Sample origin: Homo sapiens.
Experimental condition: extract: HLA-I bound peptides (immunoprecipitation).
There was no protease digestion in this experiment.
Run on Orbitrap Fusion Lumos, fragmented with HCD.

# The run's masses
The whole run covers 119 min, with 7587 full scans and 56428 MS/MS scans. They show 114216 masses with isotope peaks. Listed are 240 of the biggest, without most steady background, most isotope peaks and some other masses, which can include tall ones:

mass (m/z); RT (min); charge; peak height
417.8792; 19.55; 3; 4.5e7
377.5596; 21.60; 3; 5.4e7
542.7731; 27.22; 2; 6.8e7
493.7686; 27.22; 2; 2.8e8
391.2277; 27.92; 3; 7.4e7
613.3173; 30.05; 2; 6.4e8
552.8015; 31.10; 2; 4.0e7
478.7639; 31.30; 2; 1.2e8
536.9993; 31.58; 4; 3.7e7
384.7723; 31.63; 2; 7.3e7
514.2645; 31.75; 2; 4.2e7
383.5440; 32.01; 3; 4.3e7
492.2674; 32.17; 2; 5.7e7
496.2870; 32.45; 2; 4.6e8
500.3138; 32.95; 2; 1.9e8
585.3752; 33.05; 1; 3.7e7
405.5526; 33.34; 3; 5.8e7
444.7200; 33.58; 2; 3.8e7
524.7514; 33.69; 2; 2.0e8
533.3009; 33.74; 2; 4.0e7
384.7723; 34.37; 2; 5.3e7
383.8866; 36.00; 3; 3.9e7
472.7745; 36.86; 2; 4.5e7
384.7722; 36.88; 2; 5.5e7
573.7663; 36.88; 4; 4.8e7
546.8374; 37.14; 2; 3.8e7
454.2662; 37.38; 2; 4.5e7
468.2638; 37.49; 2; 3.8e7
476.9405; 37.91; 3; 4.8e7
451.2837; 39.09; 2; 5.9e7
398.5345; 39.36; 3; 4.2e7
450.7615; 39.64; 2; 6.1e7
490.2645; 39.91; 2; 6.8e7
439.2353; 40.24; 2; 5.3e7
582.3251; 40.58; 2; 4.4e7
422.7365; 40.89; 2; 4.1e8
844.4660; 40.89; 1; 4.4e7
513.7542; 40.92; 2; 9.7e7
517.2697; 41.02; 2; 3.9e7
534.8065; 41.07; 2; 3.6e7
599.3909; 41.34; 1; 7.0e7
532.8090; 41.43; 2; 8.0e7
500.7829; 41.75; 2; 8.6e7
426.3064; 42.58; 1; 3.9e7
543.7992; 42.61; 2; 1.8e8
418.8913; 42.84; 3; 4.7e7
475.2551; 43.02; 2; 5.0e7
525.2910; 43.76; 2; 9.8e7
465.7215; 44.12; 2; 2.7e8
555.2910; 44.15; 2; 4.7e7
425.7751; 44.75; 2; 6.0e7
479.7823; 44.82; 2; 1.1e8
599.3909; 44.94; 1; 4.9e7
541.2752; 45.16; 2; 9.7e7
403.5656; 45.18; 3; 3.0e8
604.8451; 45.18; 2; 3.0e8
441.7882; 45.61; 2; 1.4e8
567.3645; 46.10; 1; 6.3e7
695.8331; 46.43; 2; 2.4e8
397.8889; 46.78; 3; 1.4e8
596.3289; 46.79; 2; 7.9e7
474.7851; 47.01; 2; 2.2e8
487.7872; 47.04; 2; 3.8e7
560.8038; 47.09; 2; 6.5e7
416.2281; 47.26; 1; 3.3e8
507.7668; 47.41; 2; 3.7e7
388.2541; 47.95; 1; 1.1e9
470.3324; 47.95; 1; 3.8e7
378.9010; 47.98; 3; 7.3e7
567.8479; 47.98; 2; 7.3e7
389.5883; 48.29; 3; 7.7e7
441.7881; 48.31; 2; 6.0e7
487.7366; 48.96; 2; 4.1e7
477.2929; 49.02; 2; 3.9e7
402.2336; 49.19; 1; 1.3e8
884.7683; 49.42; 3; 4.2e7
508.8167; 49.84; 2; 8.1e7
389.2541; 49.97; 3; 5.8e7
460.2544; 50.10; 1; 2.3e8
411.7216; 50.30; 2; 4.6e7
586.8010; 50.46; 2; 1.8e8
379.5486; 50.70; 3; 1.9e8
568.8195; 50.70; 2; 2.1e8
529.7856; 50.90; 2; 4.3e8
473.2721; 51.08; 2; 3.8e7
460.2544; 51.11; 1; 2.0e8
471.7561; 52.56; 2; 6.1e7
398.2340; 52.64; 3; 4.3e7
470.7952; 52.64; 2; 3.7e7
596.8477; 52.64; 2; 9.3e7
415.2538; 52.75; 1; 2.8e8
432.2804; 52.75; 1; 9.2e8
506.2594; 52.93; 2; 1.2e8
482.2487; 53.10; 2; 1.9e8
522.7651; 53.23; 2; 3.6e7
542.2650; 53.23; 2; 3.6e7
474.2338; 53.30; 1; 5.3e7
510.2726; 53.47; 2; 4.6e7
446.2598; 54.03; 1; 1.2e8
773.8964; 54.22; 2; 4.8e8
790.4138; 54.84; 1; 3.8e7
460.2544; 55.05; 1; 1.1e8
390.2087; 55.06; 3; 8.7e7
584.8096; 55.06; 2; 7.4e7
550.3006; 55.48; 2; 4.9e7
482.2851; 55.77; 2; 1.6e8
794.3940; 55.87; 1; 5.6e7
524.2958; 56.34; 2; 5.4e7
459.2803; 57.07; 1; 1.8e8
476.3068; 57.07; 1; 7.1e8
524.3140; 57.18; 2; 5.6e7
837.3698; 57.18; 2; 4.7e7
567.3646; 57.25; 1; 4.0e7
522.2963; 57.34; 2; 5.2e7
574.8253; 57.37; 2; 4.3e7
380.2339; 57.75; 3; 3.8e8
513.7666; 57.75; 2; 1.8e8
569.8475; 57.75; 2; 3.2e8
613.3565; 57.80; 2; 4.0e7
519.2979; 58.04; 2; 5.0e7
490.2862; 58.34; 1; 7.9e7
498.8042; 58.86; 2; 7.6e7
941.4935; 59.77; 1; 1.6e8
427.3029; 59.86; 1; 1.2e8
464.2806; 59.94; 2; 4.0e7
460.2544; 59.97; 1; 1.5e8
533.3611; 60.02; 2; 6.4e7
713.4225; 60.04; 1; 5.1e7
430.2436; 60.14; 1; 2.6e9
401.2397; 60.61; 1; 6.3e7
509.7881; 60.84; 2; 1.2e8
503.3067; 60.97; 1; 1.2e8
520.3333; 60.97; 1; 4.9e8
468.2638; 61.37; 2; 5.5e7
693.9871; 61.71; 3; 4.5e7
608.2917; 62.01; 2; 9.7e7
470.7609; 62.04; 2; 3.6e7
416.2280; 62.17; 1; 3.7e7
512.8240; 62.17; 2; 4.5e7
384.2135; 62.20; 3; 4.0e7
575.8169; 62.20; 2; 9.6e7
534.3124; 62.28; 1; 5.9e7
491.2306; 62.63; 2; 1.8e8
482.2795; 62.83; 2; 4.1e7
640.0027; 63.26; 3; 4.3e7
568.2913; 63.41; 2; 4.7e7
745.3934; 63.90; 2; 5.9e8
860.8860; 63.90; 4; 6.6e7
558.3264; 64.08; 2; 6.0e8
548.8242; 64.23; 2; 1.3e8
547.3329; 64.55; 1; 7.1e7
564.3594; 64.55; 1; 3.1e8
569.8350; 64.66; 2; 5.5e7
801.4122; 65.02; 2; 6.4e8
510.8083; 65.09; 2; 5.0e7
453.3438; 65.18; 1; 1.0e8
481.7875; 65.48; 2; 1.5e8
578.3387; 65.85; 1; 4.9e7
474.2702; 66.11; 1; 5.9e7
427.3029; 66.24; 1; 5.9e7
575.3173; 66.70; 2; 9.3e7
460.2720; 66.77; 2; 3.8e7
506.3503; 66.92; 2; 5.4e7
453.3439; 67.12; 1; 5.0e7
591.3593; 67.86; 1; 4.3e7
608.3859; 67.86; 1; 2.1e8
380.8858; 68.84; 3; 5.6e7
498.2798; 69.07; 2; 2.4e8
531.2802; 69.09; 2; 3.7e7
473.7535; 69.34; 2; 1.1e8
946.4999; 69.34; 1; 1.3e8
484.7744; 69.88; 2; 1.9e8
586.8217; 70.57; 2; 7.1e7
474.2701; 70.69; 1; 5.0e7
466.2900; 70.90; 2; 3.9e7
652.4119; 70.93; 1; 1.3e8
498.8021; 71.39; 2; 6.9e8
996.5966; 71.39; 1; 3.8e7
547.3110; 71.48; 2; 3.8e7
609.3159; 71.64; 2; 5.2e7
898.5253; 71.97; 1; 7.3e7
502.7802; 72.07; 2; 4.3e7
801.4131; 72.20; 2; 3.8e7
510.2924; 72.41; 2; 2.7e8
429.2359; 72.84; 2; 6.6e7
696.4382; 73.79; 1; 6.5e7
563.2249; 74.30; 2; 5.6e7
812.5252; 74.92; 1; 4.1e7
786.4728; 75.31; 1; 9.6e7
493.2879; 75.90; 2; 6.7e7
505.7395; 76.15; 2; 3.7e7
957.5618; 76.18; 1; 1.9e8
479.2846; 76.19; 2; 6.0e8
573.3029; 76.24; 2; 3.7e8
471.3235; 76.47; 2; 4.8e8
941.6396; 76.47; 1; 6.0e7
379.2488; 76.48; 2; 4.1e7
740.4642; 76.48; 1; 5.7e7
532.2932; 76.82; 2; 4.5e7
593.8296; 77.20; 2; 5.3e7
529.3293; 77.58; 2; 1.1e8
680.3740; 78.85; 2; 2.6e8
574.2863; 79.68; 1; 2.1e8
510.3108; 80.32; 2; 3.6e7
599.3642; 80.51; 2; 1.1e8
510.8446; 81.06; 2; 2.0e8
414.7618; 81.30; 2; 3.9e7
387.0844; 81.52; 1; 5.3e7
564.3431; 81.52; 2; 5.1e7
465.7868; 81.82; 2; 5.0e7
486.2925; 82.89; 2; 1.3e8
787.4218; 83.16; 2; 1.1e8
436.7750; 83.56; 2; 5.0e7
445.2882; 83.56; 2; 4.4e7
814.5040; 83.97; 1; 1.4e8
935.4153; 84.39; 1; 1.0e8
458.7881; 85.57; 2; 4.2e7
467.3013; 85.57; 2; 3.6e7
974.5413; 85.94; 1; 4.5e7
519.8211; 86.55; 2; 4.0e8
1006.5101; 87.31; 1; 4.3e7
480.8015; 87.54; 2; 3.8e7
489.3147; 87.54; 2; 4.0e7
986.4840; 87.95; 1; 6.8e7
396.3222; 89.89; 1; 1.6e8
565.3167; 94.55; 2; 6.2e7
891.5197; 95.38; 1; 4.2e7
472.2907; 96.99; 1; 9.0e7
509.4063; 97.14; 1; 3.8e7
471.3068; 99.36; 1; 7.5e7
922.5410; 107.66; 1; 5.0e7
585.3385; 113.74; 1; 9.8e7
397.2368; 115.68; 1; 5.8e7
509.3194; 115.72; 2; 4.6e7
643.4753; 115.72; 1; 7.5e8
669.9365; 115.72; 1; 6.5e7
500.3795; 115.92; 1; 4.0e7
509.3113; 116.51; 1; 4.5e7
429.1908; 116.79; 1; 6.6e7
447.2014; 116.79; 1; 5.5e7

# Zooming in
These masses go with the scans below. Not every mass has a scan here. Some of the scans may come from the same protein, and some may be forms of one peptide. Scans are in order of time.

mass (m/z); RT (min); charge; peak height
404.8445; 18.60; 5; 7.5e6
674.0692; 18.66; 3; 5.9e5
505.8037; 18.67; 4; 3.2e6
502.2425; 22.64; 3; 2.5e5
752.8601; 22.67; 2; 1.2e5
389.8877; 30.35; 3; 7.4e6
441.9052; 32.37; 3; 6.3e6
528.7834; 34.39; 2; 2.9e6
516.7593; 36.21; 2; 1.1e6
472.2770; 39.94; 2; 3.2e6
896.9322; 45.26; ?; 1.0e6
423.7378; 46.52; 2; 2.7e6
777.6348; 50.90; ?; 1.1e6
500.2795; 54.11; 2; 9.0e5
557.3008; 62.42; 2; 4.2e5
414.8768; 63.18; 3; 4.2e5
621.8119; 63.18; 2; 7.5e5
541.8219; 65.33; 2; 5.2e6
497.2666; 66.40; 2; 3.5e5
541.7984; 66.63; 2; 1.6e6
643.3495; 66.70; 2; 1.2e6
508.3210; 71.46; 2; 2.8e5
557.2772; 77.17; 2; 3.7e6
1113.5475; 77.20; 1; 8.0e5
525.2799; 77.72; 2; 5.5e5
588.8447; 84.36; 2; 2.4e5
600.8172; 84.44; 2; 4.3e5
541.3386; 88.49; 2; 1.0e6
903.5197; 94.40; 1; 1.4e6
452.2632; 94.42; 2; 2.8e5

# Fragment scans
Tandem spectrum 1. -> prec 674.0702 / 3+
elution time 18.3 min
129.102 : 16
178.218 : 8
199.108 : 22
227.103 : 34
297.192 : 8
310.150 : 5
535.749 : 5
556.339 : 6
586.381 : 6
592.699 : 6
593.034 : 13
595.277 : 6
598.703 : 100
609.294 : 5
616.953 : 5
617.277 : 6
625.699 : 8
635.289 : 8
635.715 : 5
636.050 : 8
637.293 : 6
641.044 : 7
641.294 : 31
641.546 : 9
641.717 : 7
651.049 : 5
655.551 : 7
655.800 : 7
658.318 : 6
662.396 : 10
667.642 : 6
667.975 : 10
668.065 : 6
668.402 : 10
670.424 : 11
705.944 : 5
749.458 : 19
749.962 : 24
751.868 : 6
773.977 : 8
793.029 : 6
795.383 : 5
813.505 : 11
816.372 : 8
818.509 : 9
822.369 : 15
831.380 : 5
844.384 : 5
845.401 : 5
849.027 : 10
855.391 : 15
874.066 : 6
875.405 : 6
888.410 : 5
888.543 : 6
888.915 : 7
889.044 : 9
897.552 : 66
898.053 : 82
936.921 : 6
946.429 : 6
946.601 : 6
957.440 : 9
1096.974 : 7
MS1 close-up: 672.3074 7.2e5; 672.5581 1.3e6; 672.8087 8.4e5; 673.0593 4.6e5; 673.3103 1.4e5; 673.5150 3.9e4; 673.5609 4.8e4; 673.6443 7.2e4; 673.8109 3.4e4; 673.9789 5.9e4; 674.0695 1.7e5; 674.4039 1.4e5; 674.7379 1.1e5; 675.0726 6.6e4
Sequence: PEPAKSAPAPKKGSKKAVTK
Match confidence: 90%
Close rivals: none in contention
Assigned peaks: 129.102 -> y_1-H2O, 199.108 -> a_2, 227.103 -> b_2, 297.192 -> internal-PAK, 586.381 -> y_11++, 598.703 -> y_18+++, 641.717 -> y_19+++, 668.065 -> precursor-H2O+++, 668.402 -> precursor-H2O+++ isotope, 670.424 -> y_13++, 705.944 -> y_14++, 749.458 -> y_15++, 749.962 -> y_15++ isotope, 813.505 -> y_16++, 818.509 -> y_8, 849.027 -> y_17++, 888.543 -> y_18-H2O++, 889.044 -> y_18-NH3++, 897.552 -> y_18++, 898.053 -> y_18++ isotope, 946.601 -> y_9

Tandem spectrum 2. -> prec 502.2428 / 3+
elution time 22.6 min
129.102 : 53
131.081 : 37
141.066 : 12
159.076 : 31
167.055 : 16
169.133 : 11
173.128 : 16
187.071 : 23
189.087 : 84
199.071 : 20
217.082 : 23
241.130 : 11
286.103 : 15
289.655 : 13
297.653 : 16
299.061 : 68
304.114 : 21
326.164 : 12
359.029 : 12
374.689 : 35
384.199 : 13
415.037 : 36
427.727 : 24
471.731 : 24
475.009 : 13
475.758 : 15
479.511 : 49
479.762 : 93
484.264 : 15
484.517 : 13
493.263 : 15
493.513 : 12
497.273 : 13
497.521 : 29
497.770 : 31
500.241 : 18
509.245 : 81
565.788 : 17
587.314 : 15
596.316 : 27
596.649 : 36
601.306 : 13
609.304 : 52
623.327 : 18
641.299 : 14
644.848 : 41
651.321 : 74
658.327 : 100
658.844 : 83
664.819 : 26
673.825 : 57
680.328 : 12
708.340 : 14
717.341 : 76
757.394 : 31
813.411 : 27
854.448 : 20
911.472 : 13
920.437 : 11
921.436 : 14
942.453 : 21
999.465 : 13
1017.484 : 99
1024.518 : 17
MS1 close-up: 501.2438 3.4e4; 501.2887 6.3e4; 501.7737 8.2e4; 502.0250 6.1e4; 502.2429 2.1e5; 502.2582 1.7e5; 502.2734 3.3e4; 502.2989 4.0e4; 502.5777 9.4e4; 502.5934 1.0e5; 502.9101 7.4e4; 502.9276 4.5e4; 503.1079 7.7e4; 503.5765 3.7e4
Sequence: ASESLPSKKDQEEG
Match confidence: 90%
Close rivals: none in contention
Assigned peaks: 131.081 -> a_2, 141.066 -> b_2-H2O, 159.076 -> b_2, 187.071 -> y_2-H2O, 286.103 -> internal-SES-H2O, 304.114 -> internal-SES, 500.241 -> y_9-H2O++, 509.245 -> y_9++, 565.788 -> y_10++, 609.304 -> y_11++, 664.819 -> y_12-H2O++, 673.825 -> y_12++, 708.340 -> y_13-H2O++, 717.341 -> y_13++, 920.437 -> y_8, 999.465 -> y_9-H2O, 1017.484 -> y_9

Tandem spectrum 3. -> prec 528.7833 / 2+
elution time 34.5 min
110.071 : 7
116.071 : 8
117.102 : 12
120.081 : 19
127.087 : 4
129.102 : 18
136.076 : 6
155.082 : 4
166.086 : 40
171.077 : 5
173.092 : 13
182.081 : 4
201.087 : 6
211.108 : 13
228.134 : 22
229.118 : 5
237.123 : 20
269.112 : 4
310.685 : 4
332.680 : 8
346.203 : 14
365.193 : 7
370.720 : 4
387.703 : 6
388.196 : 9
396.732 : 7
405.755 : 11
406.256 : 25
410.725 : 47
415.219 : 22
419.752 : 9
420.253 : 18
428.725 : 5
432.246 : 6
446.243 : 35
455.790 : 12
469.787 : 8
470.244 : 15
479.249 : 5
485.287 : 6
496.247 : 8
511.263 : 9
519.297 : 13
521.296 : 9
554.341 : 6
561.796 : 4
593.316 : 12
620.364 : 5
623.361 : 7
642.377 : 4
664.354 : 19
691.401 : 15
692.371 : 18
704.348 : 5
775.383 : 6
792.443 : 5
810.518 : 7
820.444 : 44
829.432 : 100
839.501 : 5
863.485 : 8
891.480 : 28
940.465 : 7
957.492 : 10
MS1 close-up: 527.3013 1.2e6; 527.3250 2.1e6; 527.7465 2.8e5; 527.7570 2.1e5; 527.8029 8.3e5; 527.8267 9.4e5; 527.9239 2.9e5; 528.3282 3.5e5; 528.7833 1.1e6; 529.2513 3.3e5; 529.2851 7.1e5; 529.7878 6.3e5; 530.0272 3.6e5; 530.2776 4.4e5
Sequence: VQHRVAEAF
Match confidence: 99%
Close rivals: none in contention
Assigned peaks: 110.071 -> H immonium, 120.081 -> F immonium, 166.086 -> y_1, 173.092 -> internal-AE-CO, 201.087 -> internal-AE, 211.108 -> b_2-NH3, 228.134 -> b_2, 237.123 -> y_2, 310.685 -> b_5++, 346.203 -> b_6++, 365.193 -> b_3, 410.725 -> b_7++, 415.219 -> y_7++, 446.243 -> b_8++, 470.244 -> y_8-H2O++, 479.249 -> y_8++, 521.296 -> b_4, 620.364 -> b_5, 691.401 -> b_6, 692.371 -> y_6, 792.443 -> a_7, 820.444 -> b_7, 829.432 -> y_7, 863.485 -> a_8, 891.480 -> b_8, 940.465 -> y_8-NH3, 957.492 -> y_8

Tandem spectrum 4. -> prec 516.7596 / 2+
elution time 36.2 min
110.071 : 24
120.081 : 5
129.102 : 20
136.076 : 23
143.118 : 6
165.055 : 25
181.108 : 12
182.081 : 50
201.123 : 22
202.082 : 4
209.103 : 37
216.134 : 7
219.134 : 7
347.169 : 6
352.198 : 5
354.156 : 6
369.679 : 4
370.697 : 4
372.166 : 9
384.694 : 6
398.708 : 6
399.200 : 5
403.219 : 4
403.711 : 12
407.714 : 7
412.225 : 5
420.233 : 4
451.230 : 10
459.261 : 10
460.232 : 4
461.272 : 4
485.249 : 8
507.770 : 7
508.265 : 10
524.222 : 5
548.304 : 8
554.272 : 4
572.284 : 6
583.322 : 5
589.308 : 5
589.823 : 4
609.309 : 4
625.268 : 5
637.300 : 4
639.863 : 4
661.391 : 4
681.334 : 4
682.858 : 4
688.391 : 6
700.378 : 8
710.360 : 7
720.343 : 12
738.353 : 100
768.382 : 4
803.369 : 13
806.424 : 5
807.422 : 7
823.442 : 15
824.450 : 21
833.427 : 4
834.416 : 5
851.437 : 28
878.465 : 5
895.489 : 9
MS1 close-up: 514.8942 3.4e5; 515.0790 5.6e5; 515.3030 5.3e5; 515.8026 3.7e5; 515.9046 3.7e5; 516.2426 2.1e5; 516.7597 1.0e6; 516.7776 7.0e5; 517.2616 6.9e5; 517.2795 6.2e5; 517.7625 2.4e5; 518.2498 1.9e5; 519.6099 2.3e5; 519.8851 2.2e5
Sequence: ITHGGTNGIY
Match confidence: 90%
Close rivals: none in contention
Assigned peaks: 110.071 -> H immonium, 136.076 -> Y immonium, 182.081 -> y_1, 352.198 -> b_3, 369.679 -> b_8++, 681.334 -> b_7, 710.360 -> a_8, 720.343 -> b_8-H2O, 738.353 -> b_8, 823.442 -> a_9, 833.427 -> b_9-H2O, 834.416 -> b_9-NH3, 851.437 -> b_9

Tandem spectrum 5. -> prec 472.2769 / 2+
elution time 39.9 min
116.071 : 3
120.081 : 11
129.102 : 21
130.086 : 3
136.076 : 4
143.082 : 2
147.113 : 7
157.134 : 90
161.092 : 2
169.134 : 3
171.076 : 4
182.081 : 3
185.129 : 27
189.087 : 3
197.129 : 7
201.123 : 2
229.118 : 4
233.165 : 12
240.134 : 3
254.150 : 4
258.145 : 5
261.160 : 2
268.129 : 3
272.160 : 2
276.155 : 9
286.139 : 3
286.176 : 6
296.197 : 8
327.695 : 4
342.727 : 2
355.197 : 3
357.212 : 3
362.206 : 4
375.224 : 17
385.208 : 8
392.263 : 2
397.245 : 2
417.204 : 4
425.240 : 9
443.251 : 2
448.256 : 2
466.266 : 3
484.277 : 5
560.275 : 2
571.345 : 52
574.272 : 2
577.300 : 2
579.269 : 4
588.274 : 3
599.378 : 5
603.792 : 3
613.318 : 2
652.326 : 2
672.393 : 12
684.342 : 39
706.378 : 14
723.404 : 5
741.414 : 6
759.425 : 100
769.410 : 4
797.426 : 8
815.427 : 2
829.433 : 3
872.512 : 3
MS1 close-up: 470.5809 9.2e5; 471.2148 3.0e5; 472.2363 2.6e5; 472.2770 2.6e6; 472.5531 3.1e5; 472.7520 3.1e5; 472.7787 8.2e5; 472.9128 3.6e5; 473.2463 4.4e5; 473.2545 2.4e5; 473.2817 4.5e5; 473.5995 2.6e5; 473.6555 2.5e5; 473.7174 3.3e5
Sequence: ALSTPVVEK
Match confidence: 99%
Close rivals: none in contention
Assigned peaks: 129.102 -> y_1-H2O, 130.086 -> y_1-NH3, 147.113 -> y_1, 157.134 -> a_2, 161.092 -> internal-ST-CO, 169.134 -> internal-PV-CO, 171.076 -> internal-ST-H2O, 185.129 -> b_2, 189.087 -> internal-ST, 197.129 -> internal-PV, 201.123 -> internal-LS, 229.118 -> internal-VE, 254.150 -> b_3-H2O, 258.145 -> y_2-H2O, 268.129 -> internal-STP-H2O, 272.160 -> b_3, 276.155 -> y_2, 286.139 -> internal-STP, 286.176 -> y_5++, 296.197 -> internal-PVV, 327.695 -> y_6-H2O++, 355.197 -> b_4-H2O, 357.212 -> y_3-H2O, 375.224 -> y_3, 385.208 -> internal-STPV, 397.245 -> internal-TPVV, 425.240 -> internal-PVVE, 571.345 -> y_5, 672.393 -> y_6, 741.414 -> y_7-H2O, 759.425 -> y_7, 872.512 -> y_8

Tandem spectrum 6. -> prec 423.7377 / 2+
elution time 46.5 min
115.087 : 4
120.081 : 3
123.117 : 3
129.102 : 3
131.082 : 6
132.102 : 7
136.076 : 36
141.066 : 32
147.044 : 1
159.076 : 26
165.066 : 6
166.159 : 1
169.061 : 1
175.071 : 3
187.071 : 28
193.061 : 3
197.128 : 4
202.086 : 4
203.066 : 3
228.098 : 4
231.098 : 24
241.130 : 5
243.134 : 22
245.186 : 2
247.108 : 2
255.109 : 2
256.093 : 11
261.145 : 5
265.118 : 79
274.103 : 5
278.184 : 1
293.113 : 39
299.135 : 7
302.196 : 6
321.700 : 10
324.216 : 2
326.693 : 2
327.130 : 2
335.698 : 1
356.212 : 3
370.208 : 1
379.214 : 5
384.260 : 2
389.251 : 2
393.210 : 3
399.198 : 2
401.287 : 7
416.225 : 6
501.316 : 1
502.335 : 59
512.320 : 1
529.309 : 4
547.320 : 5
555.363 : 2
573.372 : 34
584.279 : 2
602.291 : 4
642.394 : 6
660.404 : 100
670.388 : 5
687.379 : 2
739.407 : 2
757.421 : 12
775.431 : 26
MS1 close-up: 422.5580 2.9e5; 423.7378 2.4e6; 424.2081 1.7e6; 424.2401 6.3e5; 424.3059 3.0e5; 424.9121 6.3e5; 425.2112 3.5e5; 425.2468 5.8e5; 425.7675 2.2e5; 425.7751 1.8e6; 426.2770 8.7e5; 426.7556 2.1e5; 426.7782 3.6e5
Sequence: ADSATRLL
Match confidence: 99%
Close rivals: none in contention
Assigned peaks: 132.102 -> y_1, 159.076 -> a_2, 169.061 -> b_2-H2O, 175.071 -> internal-DS-CO, 187.071 -> b_2, 203.066 -> internal-DS, 245.186 -> y_2, 256.093 -> b_3-H2O, 274.103 -> b_3, 278.184 -> y_5-H2O++, 321.700 -> y_6-H2O++, 327.130 -> b_4-H2O, 379.214 -> y_7-H2O++, 384.260 -> y_3-NH3, 401.287 -> y_3, 416.225 -> internal-SATR, 502.335 -> y_4, 555.363 -> y_5-H2O, 573.372 -> y_5, 584.279 -> b_6-H2O, 602.291 -> b_6, 642.394 -> y_6-H2O, 660.404 -> y_6, 757.421 -> y_7-H2O, 775.431 -> y_7

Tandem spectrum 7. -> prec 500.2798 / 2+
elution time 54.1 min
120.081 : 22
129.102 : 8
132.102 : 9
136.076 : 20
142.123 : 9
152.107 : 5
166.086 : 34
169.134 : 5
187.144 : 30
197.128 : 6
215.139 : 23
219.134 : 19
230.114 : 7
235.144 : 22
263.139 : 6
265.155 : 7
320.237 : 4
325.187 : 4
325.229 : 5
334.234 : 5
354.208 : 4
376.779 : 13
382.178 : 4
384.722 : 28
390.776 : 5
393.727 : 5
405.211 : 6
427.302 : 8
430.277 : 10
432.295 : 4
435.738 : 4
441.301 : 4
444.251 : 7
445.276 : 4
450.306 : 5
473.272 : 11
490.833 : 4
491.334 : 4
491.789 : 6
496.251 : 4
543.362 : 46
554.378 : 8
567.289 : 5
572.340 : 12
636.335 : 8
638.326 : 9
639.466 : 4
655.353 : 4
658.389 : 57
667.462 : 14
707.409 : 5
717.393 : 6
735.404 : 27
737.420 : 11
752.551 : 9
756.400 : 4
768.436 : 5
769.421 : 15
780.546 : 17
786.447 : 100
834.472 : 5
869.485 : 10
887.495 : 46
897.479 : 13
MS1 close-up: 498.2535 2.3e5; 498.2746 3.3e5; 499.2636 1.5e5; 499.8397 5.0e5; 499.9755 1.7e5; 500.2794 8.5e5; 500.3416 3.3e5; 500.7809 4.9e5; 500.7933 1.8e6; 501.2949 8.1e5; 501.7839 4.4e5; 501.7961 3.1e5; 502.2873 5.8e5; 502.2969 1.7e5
Sequence: YVSKSAVVF
Match confidence: 98%
Close rivals: none in contention
Assigned peaks: 120.081 -> F immonium, 136.076 -> Y immonium, 166.086 -> y_1, 235.144 -> a_2, 263.139 -> b_2, 265.155 -> y_2, 636.335 -> b_6, 707.409 -> a_7, 717.393 -> b_7-H2O, 735.404 -> b_7, 737.420 -> y_7, 834.472 -> b_8

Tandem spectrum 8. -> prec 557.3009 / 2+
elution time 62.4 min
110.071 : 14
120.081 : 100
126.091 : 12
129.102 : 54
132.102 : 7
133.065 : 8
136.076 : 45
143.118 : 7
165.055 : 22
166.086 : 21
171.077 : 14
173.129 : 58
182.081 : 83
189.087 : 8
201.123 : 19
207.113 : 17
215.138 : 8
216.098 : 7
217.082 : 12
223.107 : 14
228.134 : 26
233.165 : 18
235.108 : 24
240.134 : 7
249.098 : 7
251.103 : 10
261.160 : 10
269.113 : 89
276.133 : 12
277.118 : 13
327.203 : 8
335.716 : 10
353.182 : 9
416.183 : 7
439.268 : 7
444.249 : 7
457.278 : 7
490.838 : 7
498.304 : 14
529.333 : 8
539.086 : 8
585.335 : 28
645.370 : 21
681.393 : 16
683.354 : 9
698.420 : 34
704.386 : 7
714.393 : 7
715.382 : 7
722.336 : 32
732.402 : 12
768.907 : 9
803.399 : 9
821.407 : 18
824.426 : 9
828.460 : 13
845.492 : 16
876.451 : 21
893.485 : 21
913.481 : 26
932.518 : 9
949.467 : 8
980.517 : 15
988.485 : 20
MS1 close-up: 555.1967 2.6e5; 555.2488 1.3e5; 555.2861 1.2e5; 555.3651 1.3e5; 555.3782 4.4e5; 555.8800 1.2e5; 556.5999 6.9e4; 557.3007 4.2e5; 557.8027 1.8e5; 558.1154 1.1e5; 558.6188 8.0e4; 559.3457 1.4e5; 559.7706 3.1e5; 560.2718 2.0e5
Sequence: SLKQQLFSY
Match confidence: 99%
Close rivals: none in contention
Assigned peaks: 120.081 -> F immonium, 136.076 -> Y immonium, 173.129 -> a_2, 182.081 -> y_1, 201.123 -> b_2, 207.113 -> internal-FS-CO, 233.165 -> internal-LF-CO, 235.108 -> internal-FS, 251.103 -> y_2-H2O, 261.160 -> internal-LF, 269.113 -> y_2, 416.183 -> y_3, 439.268 -> b_4-H2O, 457.278 -> b_4, 498.304 -> internal-LKQQ, 585.335 -> b_5, 681.393 -> b_6-NH3, 698.420 -> b_6, 828.460 -> b_7-NH3, 845.492 -> b_7, 913.481 -> y_7, 932.518 -> b_8

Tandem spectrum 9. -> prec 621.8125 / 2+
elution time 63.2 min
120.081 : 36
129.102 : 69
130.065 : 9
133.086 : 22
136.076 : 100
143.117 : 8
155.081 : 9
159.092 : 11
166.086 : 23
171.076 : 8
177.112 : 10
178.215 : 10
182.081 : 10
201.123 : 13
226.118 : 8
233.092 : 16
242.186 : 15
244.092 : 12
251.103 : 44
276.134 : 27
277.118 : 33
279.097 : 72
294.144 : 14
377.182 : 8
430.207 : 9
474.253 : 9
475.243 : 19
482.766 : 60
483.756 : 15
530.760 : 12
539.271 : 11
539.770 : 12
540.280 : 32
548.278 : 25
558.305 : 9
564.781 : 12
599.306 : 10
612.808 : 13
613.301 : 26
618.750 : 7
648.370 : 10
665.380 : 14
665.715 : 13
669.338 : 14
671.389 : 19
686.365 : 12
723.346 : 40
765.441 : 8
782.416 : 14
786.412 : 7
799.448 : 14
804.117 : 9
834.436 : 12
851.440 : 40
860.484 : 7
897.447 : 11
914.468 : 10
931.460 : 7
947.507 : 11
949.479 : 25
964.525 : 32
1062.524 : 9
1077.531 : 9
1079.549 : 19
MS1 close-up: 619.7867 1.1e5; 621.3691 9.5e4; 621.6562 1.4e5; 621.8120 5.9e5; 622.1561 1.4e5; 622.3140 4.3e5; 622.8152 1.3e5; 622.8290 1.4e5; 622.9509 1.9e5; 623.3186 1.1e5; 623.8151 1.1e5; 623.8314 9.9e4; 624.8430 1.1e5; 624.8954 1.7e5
Sequence: YDLKKWDQF
Match confidence: 99%
Close rivals: none in contention
Assigned peaks: 120.081 -> F immonium, 136.076 -> Y immonium, 159.092 -> W immonium, 166.086 -> y_1, 242.186 -> internal-LK, 244.092 -> internal-DQ, 251.103 -> a_2, 276.134 -> y_2-H2O, 277.118 -> y_2-NH3, 279.097 -> b_2, 294.144 -> y_2, 430.207 -> internal-KWD, 474.253 -> y_7-NH3++, 475.243 -> b_7++, 482.766 -> y_7++, 530.760 -> b_8-NH3++, 539.271 -> b_8++, 539.770 -> b_8++ isotope, 540.280 -> y_8++, 558.305 -> internal-KKWD, 612.808 -> precursor-H2O++, 613.301 -> precursor-NH3++, 648.370 -> b_5, 723.346 -> y_5, 851.440 -> y_6, 931.460 -> b_7-H2O, 947.507 -> y_7-NH3, 949.479 -> b_7, 964.525 -> y_7, 1062.524 -> y_8-NH3, 1077.531 -> b_8, 1079.549 -> y_8

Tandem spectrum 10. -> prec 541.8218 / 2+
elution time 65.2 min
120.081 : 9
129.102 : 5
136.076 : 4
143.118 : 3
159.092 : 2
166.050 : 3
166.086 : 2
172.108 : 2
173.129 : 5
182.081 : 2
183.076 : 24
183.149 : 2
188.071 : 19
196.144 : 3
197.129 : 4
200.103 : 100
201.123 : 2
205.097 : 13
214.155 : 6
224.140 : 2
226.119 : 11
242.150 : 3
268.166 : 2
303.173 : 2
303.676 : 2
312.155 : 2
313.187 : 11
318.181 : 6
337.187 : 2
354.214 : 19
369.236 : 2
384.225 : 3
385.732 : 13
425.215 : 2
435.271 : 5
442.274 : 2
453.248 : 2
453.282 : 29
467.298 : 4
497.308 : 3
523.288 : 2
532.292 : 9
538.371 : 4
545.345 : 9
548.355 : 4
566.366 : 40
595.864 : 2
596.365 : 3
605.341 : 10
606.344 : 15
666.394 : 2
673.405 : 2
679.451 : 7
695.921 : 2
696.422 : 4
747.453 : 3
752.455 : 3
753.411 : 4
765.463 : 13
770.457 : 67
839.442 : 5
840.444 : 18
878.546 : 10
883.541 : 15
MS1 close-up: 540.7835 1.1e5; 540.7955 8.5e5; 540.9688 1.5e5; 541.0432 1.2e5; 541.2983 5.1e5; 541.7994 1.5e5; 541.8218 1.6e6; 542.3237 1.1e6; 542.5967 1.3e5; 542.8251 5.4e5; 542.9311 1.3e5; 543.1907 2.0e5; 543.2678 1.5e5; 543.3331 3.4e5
Sequence: AQIPQKVLW
Match confidence: 99%
Close rivals: none in contention
Assigned peaks: 159.092 -> W immonium, 172.108 -> a_2, 183.076 -> b_2-NH3, 200.103 -> b_2, 205.097 -> y_1, 214.155 -> internal-QI-CO, 226.119 -> internal-PQ, 242.150 -> internal-QI, 313.187 -> b_3, 318.181 -> y_2, 354.214 -> internal-PQK, 385.732 -> y_6++, 442.274 -> y_7++, 453.282 -> internal-PQKV, 467.298 -> internal-IPQK, 545.345 -> y_4, 566.366 -> internal-PQKVL, 666.394 -> b_6, 673.405 -> y_5, 747.453 -> b_7-H2O, 765.463 -> b_7, 770.457 -> y_6, 878.546 -> b_8, 883.541 -> y_7

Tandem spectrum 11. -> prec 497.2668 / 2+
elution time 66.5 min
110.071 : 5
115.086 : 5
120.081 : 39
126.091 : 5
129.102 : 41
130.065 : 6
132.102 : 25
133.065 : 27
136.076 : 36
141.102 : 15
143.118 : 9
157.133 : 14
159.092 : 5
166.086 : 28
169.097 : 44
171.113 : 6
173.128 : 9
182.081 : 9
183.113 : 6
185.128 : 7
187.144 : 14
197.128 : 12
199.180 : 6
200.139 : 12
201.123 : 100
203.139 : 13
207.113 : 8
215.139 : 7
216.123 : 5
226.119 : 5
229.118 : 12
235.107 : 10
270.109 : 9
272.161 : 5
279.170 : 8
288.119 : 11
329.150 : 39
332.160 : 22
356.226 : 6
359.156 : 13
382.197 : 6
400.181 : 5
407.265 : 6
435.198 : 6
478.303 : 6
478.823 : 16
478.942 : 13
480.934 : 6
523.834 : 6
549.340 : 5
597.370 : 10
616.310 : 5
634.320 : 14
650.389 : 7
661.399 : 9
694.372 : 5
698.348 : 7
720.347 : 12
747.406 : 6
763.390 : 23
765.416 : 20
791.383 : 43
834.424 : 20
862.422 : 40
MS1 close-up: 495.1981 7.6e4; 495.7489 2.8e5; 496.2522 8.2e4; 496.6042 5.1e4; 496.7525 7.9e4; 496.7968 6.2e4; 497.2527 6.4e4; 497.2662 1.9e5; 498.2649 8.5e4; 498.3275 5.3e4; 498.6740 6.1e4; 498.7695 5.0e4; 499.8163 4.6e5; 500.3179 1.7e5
Sequence: DIDTAAKFI
Match confidence: 99%
Close rivals: none in contention
Assigned peaks: 120.081 -> F immonium, 132.102 -> y_1, 201.123 -> a_2, 229.118 -> b_2, 270.109 -> internal-DTA-H2O, 279.170 -> y_2, 288.119 -> internal-DTA, 359.156 -> internal-DTAA, 407.265 -> y_3, 478.303 -> y_4, 549.340 -> y_5, 650.389 -> y_6, 747.406 -> y_7-H2O, 765.416 -> y_7, 862.422 -> b_8

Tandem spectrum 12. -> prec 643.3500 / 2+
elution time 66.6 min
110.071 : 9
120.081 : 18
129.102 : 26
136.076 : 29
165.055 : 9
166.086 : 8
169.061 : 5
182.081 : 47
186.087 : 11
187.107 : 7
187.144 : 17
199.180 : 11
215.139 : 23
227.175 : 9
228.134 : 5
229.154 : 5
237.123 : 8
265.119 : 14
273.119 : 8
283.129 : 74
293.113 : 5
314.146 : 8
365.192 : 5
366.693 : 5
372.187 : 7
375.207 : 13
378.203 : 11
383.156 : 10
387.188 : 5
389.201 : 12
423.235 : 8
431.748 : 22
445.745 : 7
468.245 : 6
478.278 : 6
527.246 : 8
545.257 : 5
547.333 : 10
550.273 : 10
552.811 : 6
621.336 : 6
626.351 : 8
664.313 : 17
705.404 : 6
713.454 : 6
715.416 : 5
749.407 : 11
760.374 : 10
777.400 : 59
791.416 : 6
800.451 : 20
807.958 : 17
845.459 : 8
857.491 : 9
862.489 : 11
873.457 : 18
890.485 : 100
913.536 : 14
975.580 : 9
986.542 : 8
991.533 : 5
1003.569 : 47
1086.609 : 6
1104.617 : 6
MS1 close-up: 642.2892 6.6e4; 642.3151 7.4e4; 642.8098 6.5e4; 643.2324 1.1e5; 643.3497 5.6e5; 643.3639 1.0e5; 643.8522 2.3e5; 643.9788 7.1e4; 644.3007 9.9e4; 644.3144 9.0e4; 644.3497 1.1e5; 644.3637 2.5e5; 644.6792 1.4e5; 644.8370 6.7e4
Sequence: GQQVHNLLLTY
Match confidence: 99%
Close rivals: none in contention
Assigned peaks: 110.071 -> H immonium, 136.076 -> Y immonium, 169.061 -> b_2-NH3, 182.081 -> y_1, 186.087 -> b_2, 187.144 -> internal-LT-CO, 199.180 -> internal-LL-CO, 215.139 -> internal-LT, 227.175 -> internal-LL, 228.134 -> internal-QV, 265.119 -> y_2-H2O, 283.129 -> y_2, 314.146 -> b_3, 365.192 -> internal-QVH, 378.203 -> y_3-H2O, 389.201 -> b_7++, 445.745 -> b_8++, 478.278 -> internal-HNLL, 550.273 -> b_5, 552.811 -> b_10++, 664.313 -> b_6, 749.407 -> a_7, 760.374 -> b_7-NH3, 777.400 -> b_7, 862.489 -> a_8, 873.457 -> b_8-NH3, 890.485 -> b_8, 975.580 -> a_9, 986.542 -> b_9-NH3, 1003.569 -> b_9, 1086.609 -> b_10-H2O, 1104.617 -> b_10

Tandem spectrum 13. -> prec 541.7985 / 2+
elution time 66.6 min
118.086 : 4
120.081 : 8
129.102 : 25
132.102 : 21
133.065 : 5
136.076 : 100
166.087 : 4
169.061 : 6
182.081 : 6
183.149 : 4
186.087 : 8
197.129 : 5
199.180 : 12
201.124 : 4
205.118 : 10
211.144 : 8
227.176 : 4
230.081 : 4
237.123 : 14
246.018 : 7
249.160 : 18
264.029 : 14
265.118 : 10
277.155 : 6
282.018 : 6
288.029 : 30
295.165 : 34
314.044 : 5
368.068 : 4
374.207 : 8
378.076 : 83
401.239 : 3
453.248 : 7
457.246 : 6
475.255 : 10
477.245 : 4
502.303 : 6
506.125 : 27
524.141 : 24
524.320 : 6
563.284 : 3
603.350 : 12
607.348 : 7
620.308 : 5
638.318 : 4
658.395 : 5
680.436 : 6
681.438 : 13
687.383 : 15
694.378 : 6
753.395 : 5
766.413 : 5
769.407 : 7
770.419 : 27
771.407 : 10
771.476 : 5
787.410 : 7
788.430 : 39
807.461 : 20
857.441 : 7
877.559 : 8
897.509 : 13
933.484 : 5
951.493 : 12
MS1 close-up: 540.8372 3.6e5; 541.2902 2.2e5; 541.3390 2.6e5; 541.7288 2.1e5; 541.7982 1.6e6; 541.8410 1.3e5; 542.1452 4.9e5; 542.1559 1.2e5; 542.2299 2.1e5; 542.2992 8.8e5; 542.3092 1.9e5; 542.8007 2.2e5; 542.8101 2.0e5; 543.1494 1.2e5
Sequence: GQKPLYTYL
Match confidence: 99%
Close rivals: none in contention
Assigned peaks: 132.102 -> y_1, 136.076 -> Y immonium, 169.061 -> b_2-NH3, 186.087 -> b_2, 277.155 -> y_2-H2O, 295.165 -> y_2, 374.207 -> internal-PLY, 475.255 -> internal-PLYT, 502.303 -> internal-KPLY, 524.320 -> b_5, 638.318 -> internal-PLYTY, 687.383 -> b_6, 769.407 -> y_6, 770.419 -> b_7-H2O, 771.407 -> b_7-NH3, 788.430 -> b_7, 897.509 -> y_7, 933.484 -> b_8-H2O, 951.493 -> b_8

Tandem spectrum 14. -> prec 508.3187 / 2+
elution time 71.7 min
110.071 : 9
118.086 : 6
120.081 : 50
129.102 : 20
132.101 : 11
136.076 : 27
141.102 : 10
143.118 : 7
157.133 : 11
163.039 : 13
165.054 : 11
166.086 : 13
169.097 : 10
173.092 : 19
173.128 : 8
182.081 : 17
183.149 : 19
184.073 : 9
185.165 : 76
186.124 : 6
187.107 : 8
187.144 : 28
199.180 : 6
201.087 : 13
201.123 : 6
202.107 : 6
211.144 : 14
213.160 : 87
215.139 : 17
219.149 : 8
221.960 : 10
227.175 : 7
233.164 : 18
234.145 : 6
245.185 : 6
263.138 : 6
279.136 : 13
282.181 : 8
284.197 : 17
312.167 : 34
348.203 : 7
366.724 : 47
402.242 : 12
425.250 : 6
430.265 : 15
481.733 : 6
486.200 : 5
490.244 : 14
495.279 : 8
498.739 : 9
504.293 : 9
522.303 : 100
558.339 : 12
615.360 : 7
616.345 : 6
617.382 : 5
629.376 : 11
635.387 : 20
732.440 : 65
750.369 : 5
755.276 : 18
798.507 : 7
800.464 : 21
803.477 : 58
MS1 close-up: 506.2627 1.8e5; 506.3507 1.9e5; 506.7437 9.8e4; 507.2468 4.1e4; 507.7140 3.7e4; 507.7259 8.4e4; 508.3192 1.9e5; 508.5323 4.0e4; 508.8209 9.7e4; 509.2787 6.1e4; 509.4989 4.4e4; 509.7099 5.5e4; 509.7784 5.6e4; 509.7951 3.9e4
Sequence: VLAPLPLHGV
Match confidence: 99%
Close rivals: none in contention
Assigned peaks: 110.071 -> H immonium, 118.086 -> y_1, 141.102 -> internal-AP-CO, 169.097 -> internal-AP, 183.149 -> internal-PL-CO, 185.165 -> a_2, 211.144 -> internal-PL, 213.160 -> b_2, 282.181 -> internal-LAP, 284.197 -> b_3, 312.167 -> y_3, 348.203 -> internal-PLH, 366.724 -> y_7++, 402.242 -> y_8++, 425.250 -> y_4, 522.303 -> y_5, 558.339 -> internal-PLPLH, 615.360 -> internal-PLPLHG, 635.387 -> y_6, 732.440 -> y_7, 803.477 -> y_8

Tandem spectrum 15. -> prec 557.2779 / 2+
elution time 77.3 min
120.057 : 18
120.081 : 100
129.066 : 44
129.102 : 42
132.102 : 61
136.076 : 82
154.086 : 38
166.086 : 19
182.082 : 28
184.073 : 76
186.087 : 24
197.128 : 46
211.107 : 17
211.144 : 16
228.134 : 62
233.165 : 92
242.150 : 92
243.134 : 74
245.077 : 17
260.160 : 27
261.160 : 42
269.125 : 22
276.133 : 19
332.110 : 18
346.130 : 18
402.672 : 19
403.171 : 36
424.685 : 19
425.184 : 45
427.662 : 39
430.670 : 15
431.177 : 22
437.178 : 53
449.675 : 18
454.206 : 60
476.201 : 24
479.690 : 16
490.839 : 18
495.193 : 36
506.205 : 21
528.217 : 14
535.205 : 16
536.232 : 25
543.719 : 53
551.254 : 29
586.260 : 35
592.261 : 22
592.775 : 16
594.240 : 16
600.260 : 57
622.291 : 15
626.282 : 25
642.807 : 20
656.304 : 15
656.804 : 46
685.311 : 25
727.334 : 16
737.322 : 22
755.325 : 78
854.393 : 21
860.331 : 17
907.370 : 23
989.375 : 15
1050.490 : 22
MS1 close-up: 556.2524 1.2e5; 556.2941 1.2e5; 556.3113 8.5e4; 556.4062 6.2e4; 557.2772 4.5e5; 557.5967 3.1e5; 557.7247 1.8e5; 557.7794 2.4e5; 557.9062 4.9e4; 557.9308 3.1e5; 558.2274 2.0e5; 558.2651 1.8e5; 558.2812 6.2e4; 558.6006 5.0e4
Sequence: FLYSDEVQI
Match confidence: 99%
Close rivals: none in contention
Assigned peaks: 120.081 -> F immonium, 132.102 -> y_1, 136.076 -> Y immonium, 233.165 -> a_2, 242.150 -> y_2-H2O, 243.134 -> y_2-NH3, 260.160 -> y_2, 261.160 -> b_2, 332.110 -> internal-SDE, 431.177 -> internal-SDEV, 626.282 -> b_5, 727.334 -> a_6, 755.325 -> b_6, 854.393 -> b_7

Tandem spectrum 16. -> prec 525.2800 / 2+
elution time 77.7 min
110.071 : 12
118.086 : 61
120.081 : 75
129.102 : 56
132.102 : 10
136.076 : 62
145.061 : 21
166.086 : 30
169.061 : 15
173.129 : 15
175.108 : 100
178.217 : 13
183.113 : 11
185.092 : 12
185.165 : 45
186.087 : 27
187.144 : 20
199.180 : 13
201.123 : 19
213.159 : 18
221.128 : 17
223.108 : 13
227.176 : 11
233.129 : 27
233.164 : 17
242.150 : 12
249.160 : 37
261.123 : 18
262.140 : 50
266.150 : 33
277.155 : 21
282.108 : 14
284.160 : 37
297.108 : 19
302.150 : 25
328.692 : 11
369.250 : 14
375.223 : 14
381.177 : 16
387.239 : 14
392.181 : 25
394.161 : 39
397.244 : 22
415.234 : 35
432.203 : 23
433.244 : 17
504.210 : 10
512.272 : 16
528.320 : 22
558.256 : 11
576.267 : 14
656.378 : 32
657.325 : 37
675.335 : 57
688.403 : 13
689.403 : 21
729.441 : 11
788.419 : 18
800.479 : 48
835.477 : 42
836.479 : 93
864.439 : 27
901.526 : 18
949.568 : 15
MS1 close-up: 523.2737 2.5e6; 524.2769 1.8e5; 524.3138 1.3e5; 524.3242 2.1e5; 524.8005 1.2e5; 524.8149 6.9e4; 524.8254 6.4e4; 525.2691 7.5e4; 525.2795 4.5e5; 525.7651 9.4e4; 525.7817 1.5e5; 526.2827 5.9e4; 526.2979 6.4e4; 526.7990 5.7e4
Sequence: YLDPSVLSGV
Match confidence: 99%
Close rivals: none in contention
Assigned peaks: 118.086 -> y_1, 136.076 -> Y immonium, 175.108 -> y_2, 249.160 -> a_2, 262.140 -> y_3, 266.150 -> internal-PSV-H2O, 277.155 -> b_2, 284.160 -> internal-PSV, 375.223 -> y_4, 392.181 -> b_3, 397.244 -> internal-PSVL, 558.256 -> b_5-H2O, 576.267 -> b_5, 657.325 -> b_6-H2O, 675.335 -> b_6, 788.419 -> b_7

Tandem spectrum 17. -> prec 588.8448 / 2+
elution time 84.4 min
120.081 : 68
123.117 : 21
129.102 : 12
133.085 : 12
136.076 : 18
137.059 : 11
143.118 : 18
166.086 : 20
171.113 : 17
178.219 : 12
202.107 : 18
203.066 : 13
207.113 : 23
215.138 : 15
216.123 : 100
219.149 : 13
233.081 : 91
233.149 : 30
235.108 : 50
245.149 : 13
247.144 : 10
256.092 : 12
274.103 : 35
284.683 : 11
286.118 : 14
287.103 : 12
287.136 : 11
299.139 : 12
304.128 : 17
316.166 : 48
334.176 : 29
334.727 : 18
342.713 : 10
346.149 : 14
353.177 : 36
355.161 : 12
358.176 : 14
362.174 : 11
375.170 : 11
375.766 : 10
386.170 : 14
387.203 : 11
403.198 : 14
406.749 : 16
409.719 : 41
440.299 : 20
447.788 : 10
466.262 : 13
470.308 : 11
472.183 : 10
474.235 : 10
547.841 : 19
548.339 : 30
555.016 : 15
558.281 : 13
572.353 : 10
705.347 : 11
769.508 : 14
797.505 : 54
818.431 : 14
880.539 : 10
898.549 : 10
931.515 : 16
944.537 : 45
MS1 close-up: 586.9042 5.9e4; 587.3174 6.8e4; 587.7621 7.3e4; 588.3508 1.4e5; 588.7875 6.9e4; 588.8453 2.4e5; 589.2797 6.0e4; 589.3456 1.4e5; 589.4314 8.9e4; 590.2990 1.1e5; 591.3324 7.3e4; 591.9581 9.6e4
Sequence: GLIRFPLM[Oxidation]TI
Match confidence: 99%
Close rivals: none in contention
Assigned peaks: 120.081 -> F immonium, 143.118 -> a_2, 171.113 -> b_2, 215.138 -> y_2-H2O, 233.149 -> y_2, 342.713 -> b_6++, 358.176 -> internal-PLM[Oxidation], 362.174 -> y_3-H2O, 440.299 -> b_4, 769.508 -> a_7, 797.505 -> b_7, 880.539 -> b_8-CH4SO, 944.537 -> b_8

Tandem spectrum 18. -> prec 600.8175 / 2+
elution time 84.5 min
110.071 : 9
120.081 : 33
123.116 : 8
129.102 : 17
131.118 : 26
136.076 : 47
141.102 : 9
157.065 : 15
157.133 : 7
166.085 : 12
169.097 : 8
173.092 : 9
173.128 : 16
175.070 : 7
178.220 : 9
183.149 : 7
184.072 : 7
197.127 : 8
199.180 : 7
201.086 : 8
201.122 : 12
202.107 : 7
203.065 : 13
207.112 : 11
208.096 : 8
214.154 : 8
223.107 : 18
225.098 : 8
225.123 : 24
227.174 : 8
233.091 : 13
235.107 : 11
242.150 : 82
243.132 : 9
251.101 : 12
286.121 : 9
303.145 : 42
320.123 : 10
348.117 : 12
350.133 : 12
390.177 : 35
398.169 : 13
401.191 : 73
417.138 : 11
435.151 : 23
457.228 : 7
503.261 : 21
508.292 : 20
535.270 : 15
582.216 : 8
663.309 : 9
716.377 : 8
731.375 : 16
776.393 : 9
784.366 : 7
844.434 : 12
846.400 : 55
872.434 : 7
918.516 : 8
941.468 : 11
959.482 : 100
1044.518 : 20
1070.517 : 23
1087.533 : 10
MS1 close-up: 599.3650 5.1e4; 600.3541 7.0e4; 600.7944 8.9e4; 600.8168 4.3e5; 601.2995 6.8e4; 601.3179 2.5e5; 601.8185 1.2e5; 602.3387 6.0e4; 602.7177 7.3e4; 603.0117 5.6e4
Sequence: IQIDEVLSHF
Match confidence: 99%
Close rivals: none in contention
Assigned peaks: 110.071 -> H immonium, 120.081 -> F immonium, 166.085 -> y_1, 173.128 -> internal-LS-CO, 201.122 -> internal-LS, 214.154 -> a_2, 225.098 -> internal-SH, 225.123 -> b_2-NH3, 242.150 -> b_2, 303.145 -> y_2, 390.177 -> y_3, 457.228 -> internal-IDEV, 503.261 -> y_4, 535.270 -> y_9-H2O++, 731.375 -> y_6, 846.400 -> y_7, 941.468 -> y_8-H2O, 959.482 -> y_8, 1070.517 -> y_9-NH3, 1087.533 -> y_9

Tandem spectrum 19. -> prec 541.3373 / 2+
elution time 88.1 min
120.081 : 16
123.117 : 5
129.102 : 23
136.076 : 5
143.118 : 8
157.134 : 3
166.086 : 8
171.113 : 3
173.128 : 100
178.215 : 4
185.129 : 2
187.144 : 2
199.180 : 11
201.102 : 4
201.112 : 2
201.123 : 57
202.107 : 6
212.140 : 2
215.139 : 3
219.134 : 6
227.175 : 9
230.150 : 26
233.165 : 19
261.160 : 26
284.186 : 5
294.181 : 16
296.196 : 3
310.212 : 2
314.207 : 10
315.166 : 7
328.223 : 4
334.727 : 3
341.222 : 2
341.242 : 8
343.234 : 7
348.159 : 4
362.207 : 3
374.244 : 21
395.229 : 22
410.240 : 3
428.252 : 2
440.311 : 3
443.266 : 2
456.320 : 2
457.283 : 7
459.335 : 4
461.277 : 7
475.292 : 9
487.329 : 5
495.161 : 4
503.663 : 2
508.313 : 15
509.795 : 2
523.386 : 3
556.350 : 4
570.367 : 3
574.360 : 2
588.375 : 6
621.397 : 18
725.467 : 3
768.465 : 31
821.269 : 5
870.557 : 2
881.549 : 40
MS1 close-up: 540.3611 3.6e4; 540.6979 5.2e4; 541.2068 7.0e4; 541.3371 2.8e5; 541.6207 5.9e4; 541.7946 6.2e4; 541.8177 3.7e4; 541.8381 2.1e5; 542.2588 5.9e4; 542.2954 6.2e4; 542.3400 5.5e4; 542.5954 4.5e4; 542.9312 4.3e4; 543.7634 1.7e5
Sequence: TVIFIITKF
Match confidence: 99%
Close rivals: none in contention
Assigned peaks: 120.081 -> F immonium, 166.086 -> y_1, 173.128 -> a_2, 187.144 -> internal-IT-CO, 199.180 -> internal-II-CO, 201.123 -> b_2, 212.140 -> internal-TK-H2O, 215.139 -> internal-IT, 227.175 -> internal-II, 230.150 -> internal-TK, 233.165 -> internal-IF-CO, 261.160 -> internal-IF, 294.181 -> y_2, 296.196 -> b_3-H2O, 310.212 -> internal-IIT-H2O, 314.207 -> b_3, 328.223 -> internal-IIT, 343.234 -> internal-ITK, 374.244 -> internal-IFI, 395.229 -> y_3, 443.266 -> b_4-H2O, 456.320 -> internal-IITK, 461.277 -> b_4, 475.292 -> internal-FIIT, 487.329 -> internal-IFII, 508.313 -> y_4, 556.350 -> b_5-H2O, 574.360 -> b_5, 621.397 -> y_5, 768.465 -> y_6, 881.549 -> y_7

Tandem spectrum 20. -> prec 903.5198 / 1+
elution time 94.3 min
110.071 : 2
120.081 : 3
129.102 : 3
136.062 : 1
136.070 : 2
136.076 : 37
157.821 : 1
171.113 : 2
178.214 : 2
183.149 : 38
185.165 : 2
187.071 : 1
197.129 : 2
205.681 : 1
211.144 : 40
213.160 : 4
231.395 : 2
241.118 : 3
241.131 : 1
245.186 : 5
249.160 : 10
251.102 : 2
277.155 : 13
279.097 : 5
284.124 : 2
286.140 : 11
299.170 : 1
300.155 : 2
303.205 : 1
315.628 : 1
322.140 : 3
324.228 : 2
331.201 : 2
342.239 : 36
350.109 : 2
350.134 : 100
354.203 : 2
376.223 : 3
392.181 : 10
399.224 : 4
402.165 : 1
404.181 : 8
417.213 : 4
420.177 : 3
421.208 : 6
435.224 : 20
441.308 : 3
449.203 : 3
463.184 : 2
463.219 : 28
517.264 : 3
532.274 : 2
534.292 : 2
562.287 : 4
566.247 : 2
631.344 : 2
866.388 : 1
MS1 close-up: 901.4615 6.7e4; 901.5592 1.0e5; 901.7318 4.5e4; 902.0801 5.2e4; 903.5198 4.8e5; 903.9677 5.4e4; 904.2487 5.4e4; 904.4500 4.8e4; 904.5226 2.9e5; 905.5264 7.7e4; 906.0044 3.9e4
Sequence: ADYLVPIL
Match confidence: 98%
Close rivals: none in contention
Assigned peaks: 136.076 -> Y immonium, 183.149 -> internal-PI-CO, 185.165 -> internal-LV-CO, 187.071 -> b_2, 197.129 -> internal-VP, 211.144 -> internal-PI, 213.160 -> internal-LV, 245.186 -> y_2, 249.160 -> internal-YL-CO, 251.102 -> internal-DY-CO, 277.155 -> internal-YL, 279.097 -> internal-DY, 322.140 -> a_3, 324.228 -> y_3-H2O, 342.239 -> y_3, 350.134 -> b_3, 376.223 -> internal-YLV, 392.181 -> internal-DYL, 435.224 -> a_4, 441.308 -> y_4, 463.219 -> b_4, 534.292 -> a_5, 562.287 -> b_5

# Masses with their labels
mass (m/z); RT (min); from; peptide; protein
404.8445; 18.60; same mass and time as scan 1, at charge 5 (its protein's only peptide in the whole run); PEPAKSAPAPKKGSKKAVTK; H2BC4 (or a close relative) (rests on one peptide)
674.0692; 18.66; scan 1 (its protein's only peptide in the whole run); PEPAKSAPAPKKGSKKAVTK; H2BC4 (or a close relative) (rests on one peptide)
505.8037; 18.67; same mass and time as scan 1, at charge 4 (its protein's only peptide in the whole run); PEPAKSAPAPKKGSKKAVTK; H2BC4 (or a close relative) (rests on one peptide)
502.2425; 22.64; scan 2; ASESLPSKKDQEEG; SLC39A14
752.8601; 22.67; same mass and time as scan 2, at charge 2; ASESLPSKKDQEEG; SLC39A14
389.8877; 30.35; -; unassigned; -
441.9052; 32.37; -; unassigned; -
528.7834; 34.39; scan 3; VQHRVAEAF; HYAL1
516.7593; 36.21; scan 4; ITHGGTNGIY; UGT2B15 (or a close relative)
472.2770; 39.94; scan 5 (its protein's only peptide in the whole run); ALSTPVVEK; GTF2E2 (rests on one peptide)
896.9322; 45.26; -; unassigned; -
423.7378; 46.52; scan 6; ADSATRLL; STOM
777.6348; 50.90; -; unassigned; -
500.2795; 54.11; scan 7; YVSKSAVVF; SLC39A14
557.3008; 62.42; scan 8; SLKQQLFSY; ATP5MC1 (or a close relative)
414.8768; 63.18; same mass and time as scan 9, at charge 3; YDLKKWDQF; UGT2B15 (or a close relative)
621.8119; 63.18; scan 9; YDLKKWDQF; UGT2B15 (or a close relative)
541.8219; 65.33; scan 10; AQIPQKVLW; UGT2B15 (or a close relative)
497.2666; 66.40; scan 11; DIDTAAKFI; ATP5MC1 (or a close relative)
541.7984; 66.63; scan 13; GQKPLYTYL; GCKR
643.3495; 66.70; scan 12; GQQVHNLLLTY; ARL6IP1
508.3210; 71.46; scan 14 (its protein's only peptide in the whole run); VLAPLPLHGV; RNF130 (rests on one peptide)
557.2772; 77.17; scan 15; FLYSDEVQI; BTBD2 (or a close relative)
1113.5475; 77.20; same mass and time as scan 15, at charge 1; FLYSDEVQI; BTBD2 (or a close relative)
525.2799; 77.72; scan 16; YLDPSVLSGV; ARL6IP1
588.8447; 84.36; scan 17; GLIRFPLM[Oxidation]TI; BTBD2
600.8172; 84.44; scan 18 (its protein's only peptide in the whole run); IQIDEVLSHF; DDX55 (rests on one peptide)
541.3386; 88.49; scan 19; TVIFIITKF; UGT2B15 (or a close relative)
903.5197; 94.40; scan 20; ADYLVPIL; ARL6IP1
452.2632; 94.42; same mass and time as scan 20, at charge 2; ADYLVPIL; ARL6IP1

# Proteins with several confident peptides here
- Scans 2 and 7: 2 peptides of Metal cation symporter ZIP14 (SLC39A14, Q15043). These scans cover residues 220-228 and 259-272 of its 492 residues.
- Scans 4, 9, 10 and 19: 4 peptides of UDP-glucuronosyltransferase 2B15 (UGT2B15, P54855). These scans cover residues 228-236, 330-338, 373-382 and 504-512 of its 530 residues. Each could also come from a close relative.
- Scans 8 and 11: 2 peptides of ATP synthase F(0) complex subunit C1, mitochondrial (ATP5MC1, P05496). These scans cover residues 62-70 and 102-110 of its 136 residues. Each could also come from a close relative.
- Scans 12, 16 and 20: 3 peptides of ADP-ribosylation factor-like protein 6-interacting protein 1 (ARL6IP1, Q15041). These scans cover residues 61-70, 80-87 and 152-162 of its 203 residues.
- Scans 15 and 17: 2 peptides of BTB/POZ domain-containing protein 2 (BTBD2, Q9BX70). These scans cover residues 177-185 and 315-324 of its 525 residues. 1 of the peptides could also come from a close relative.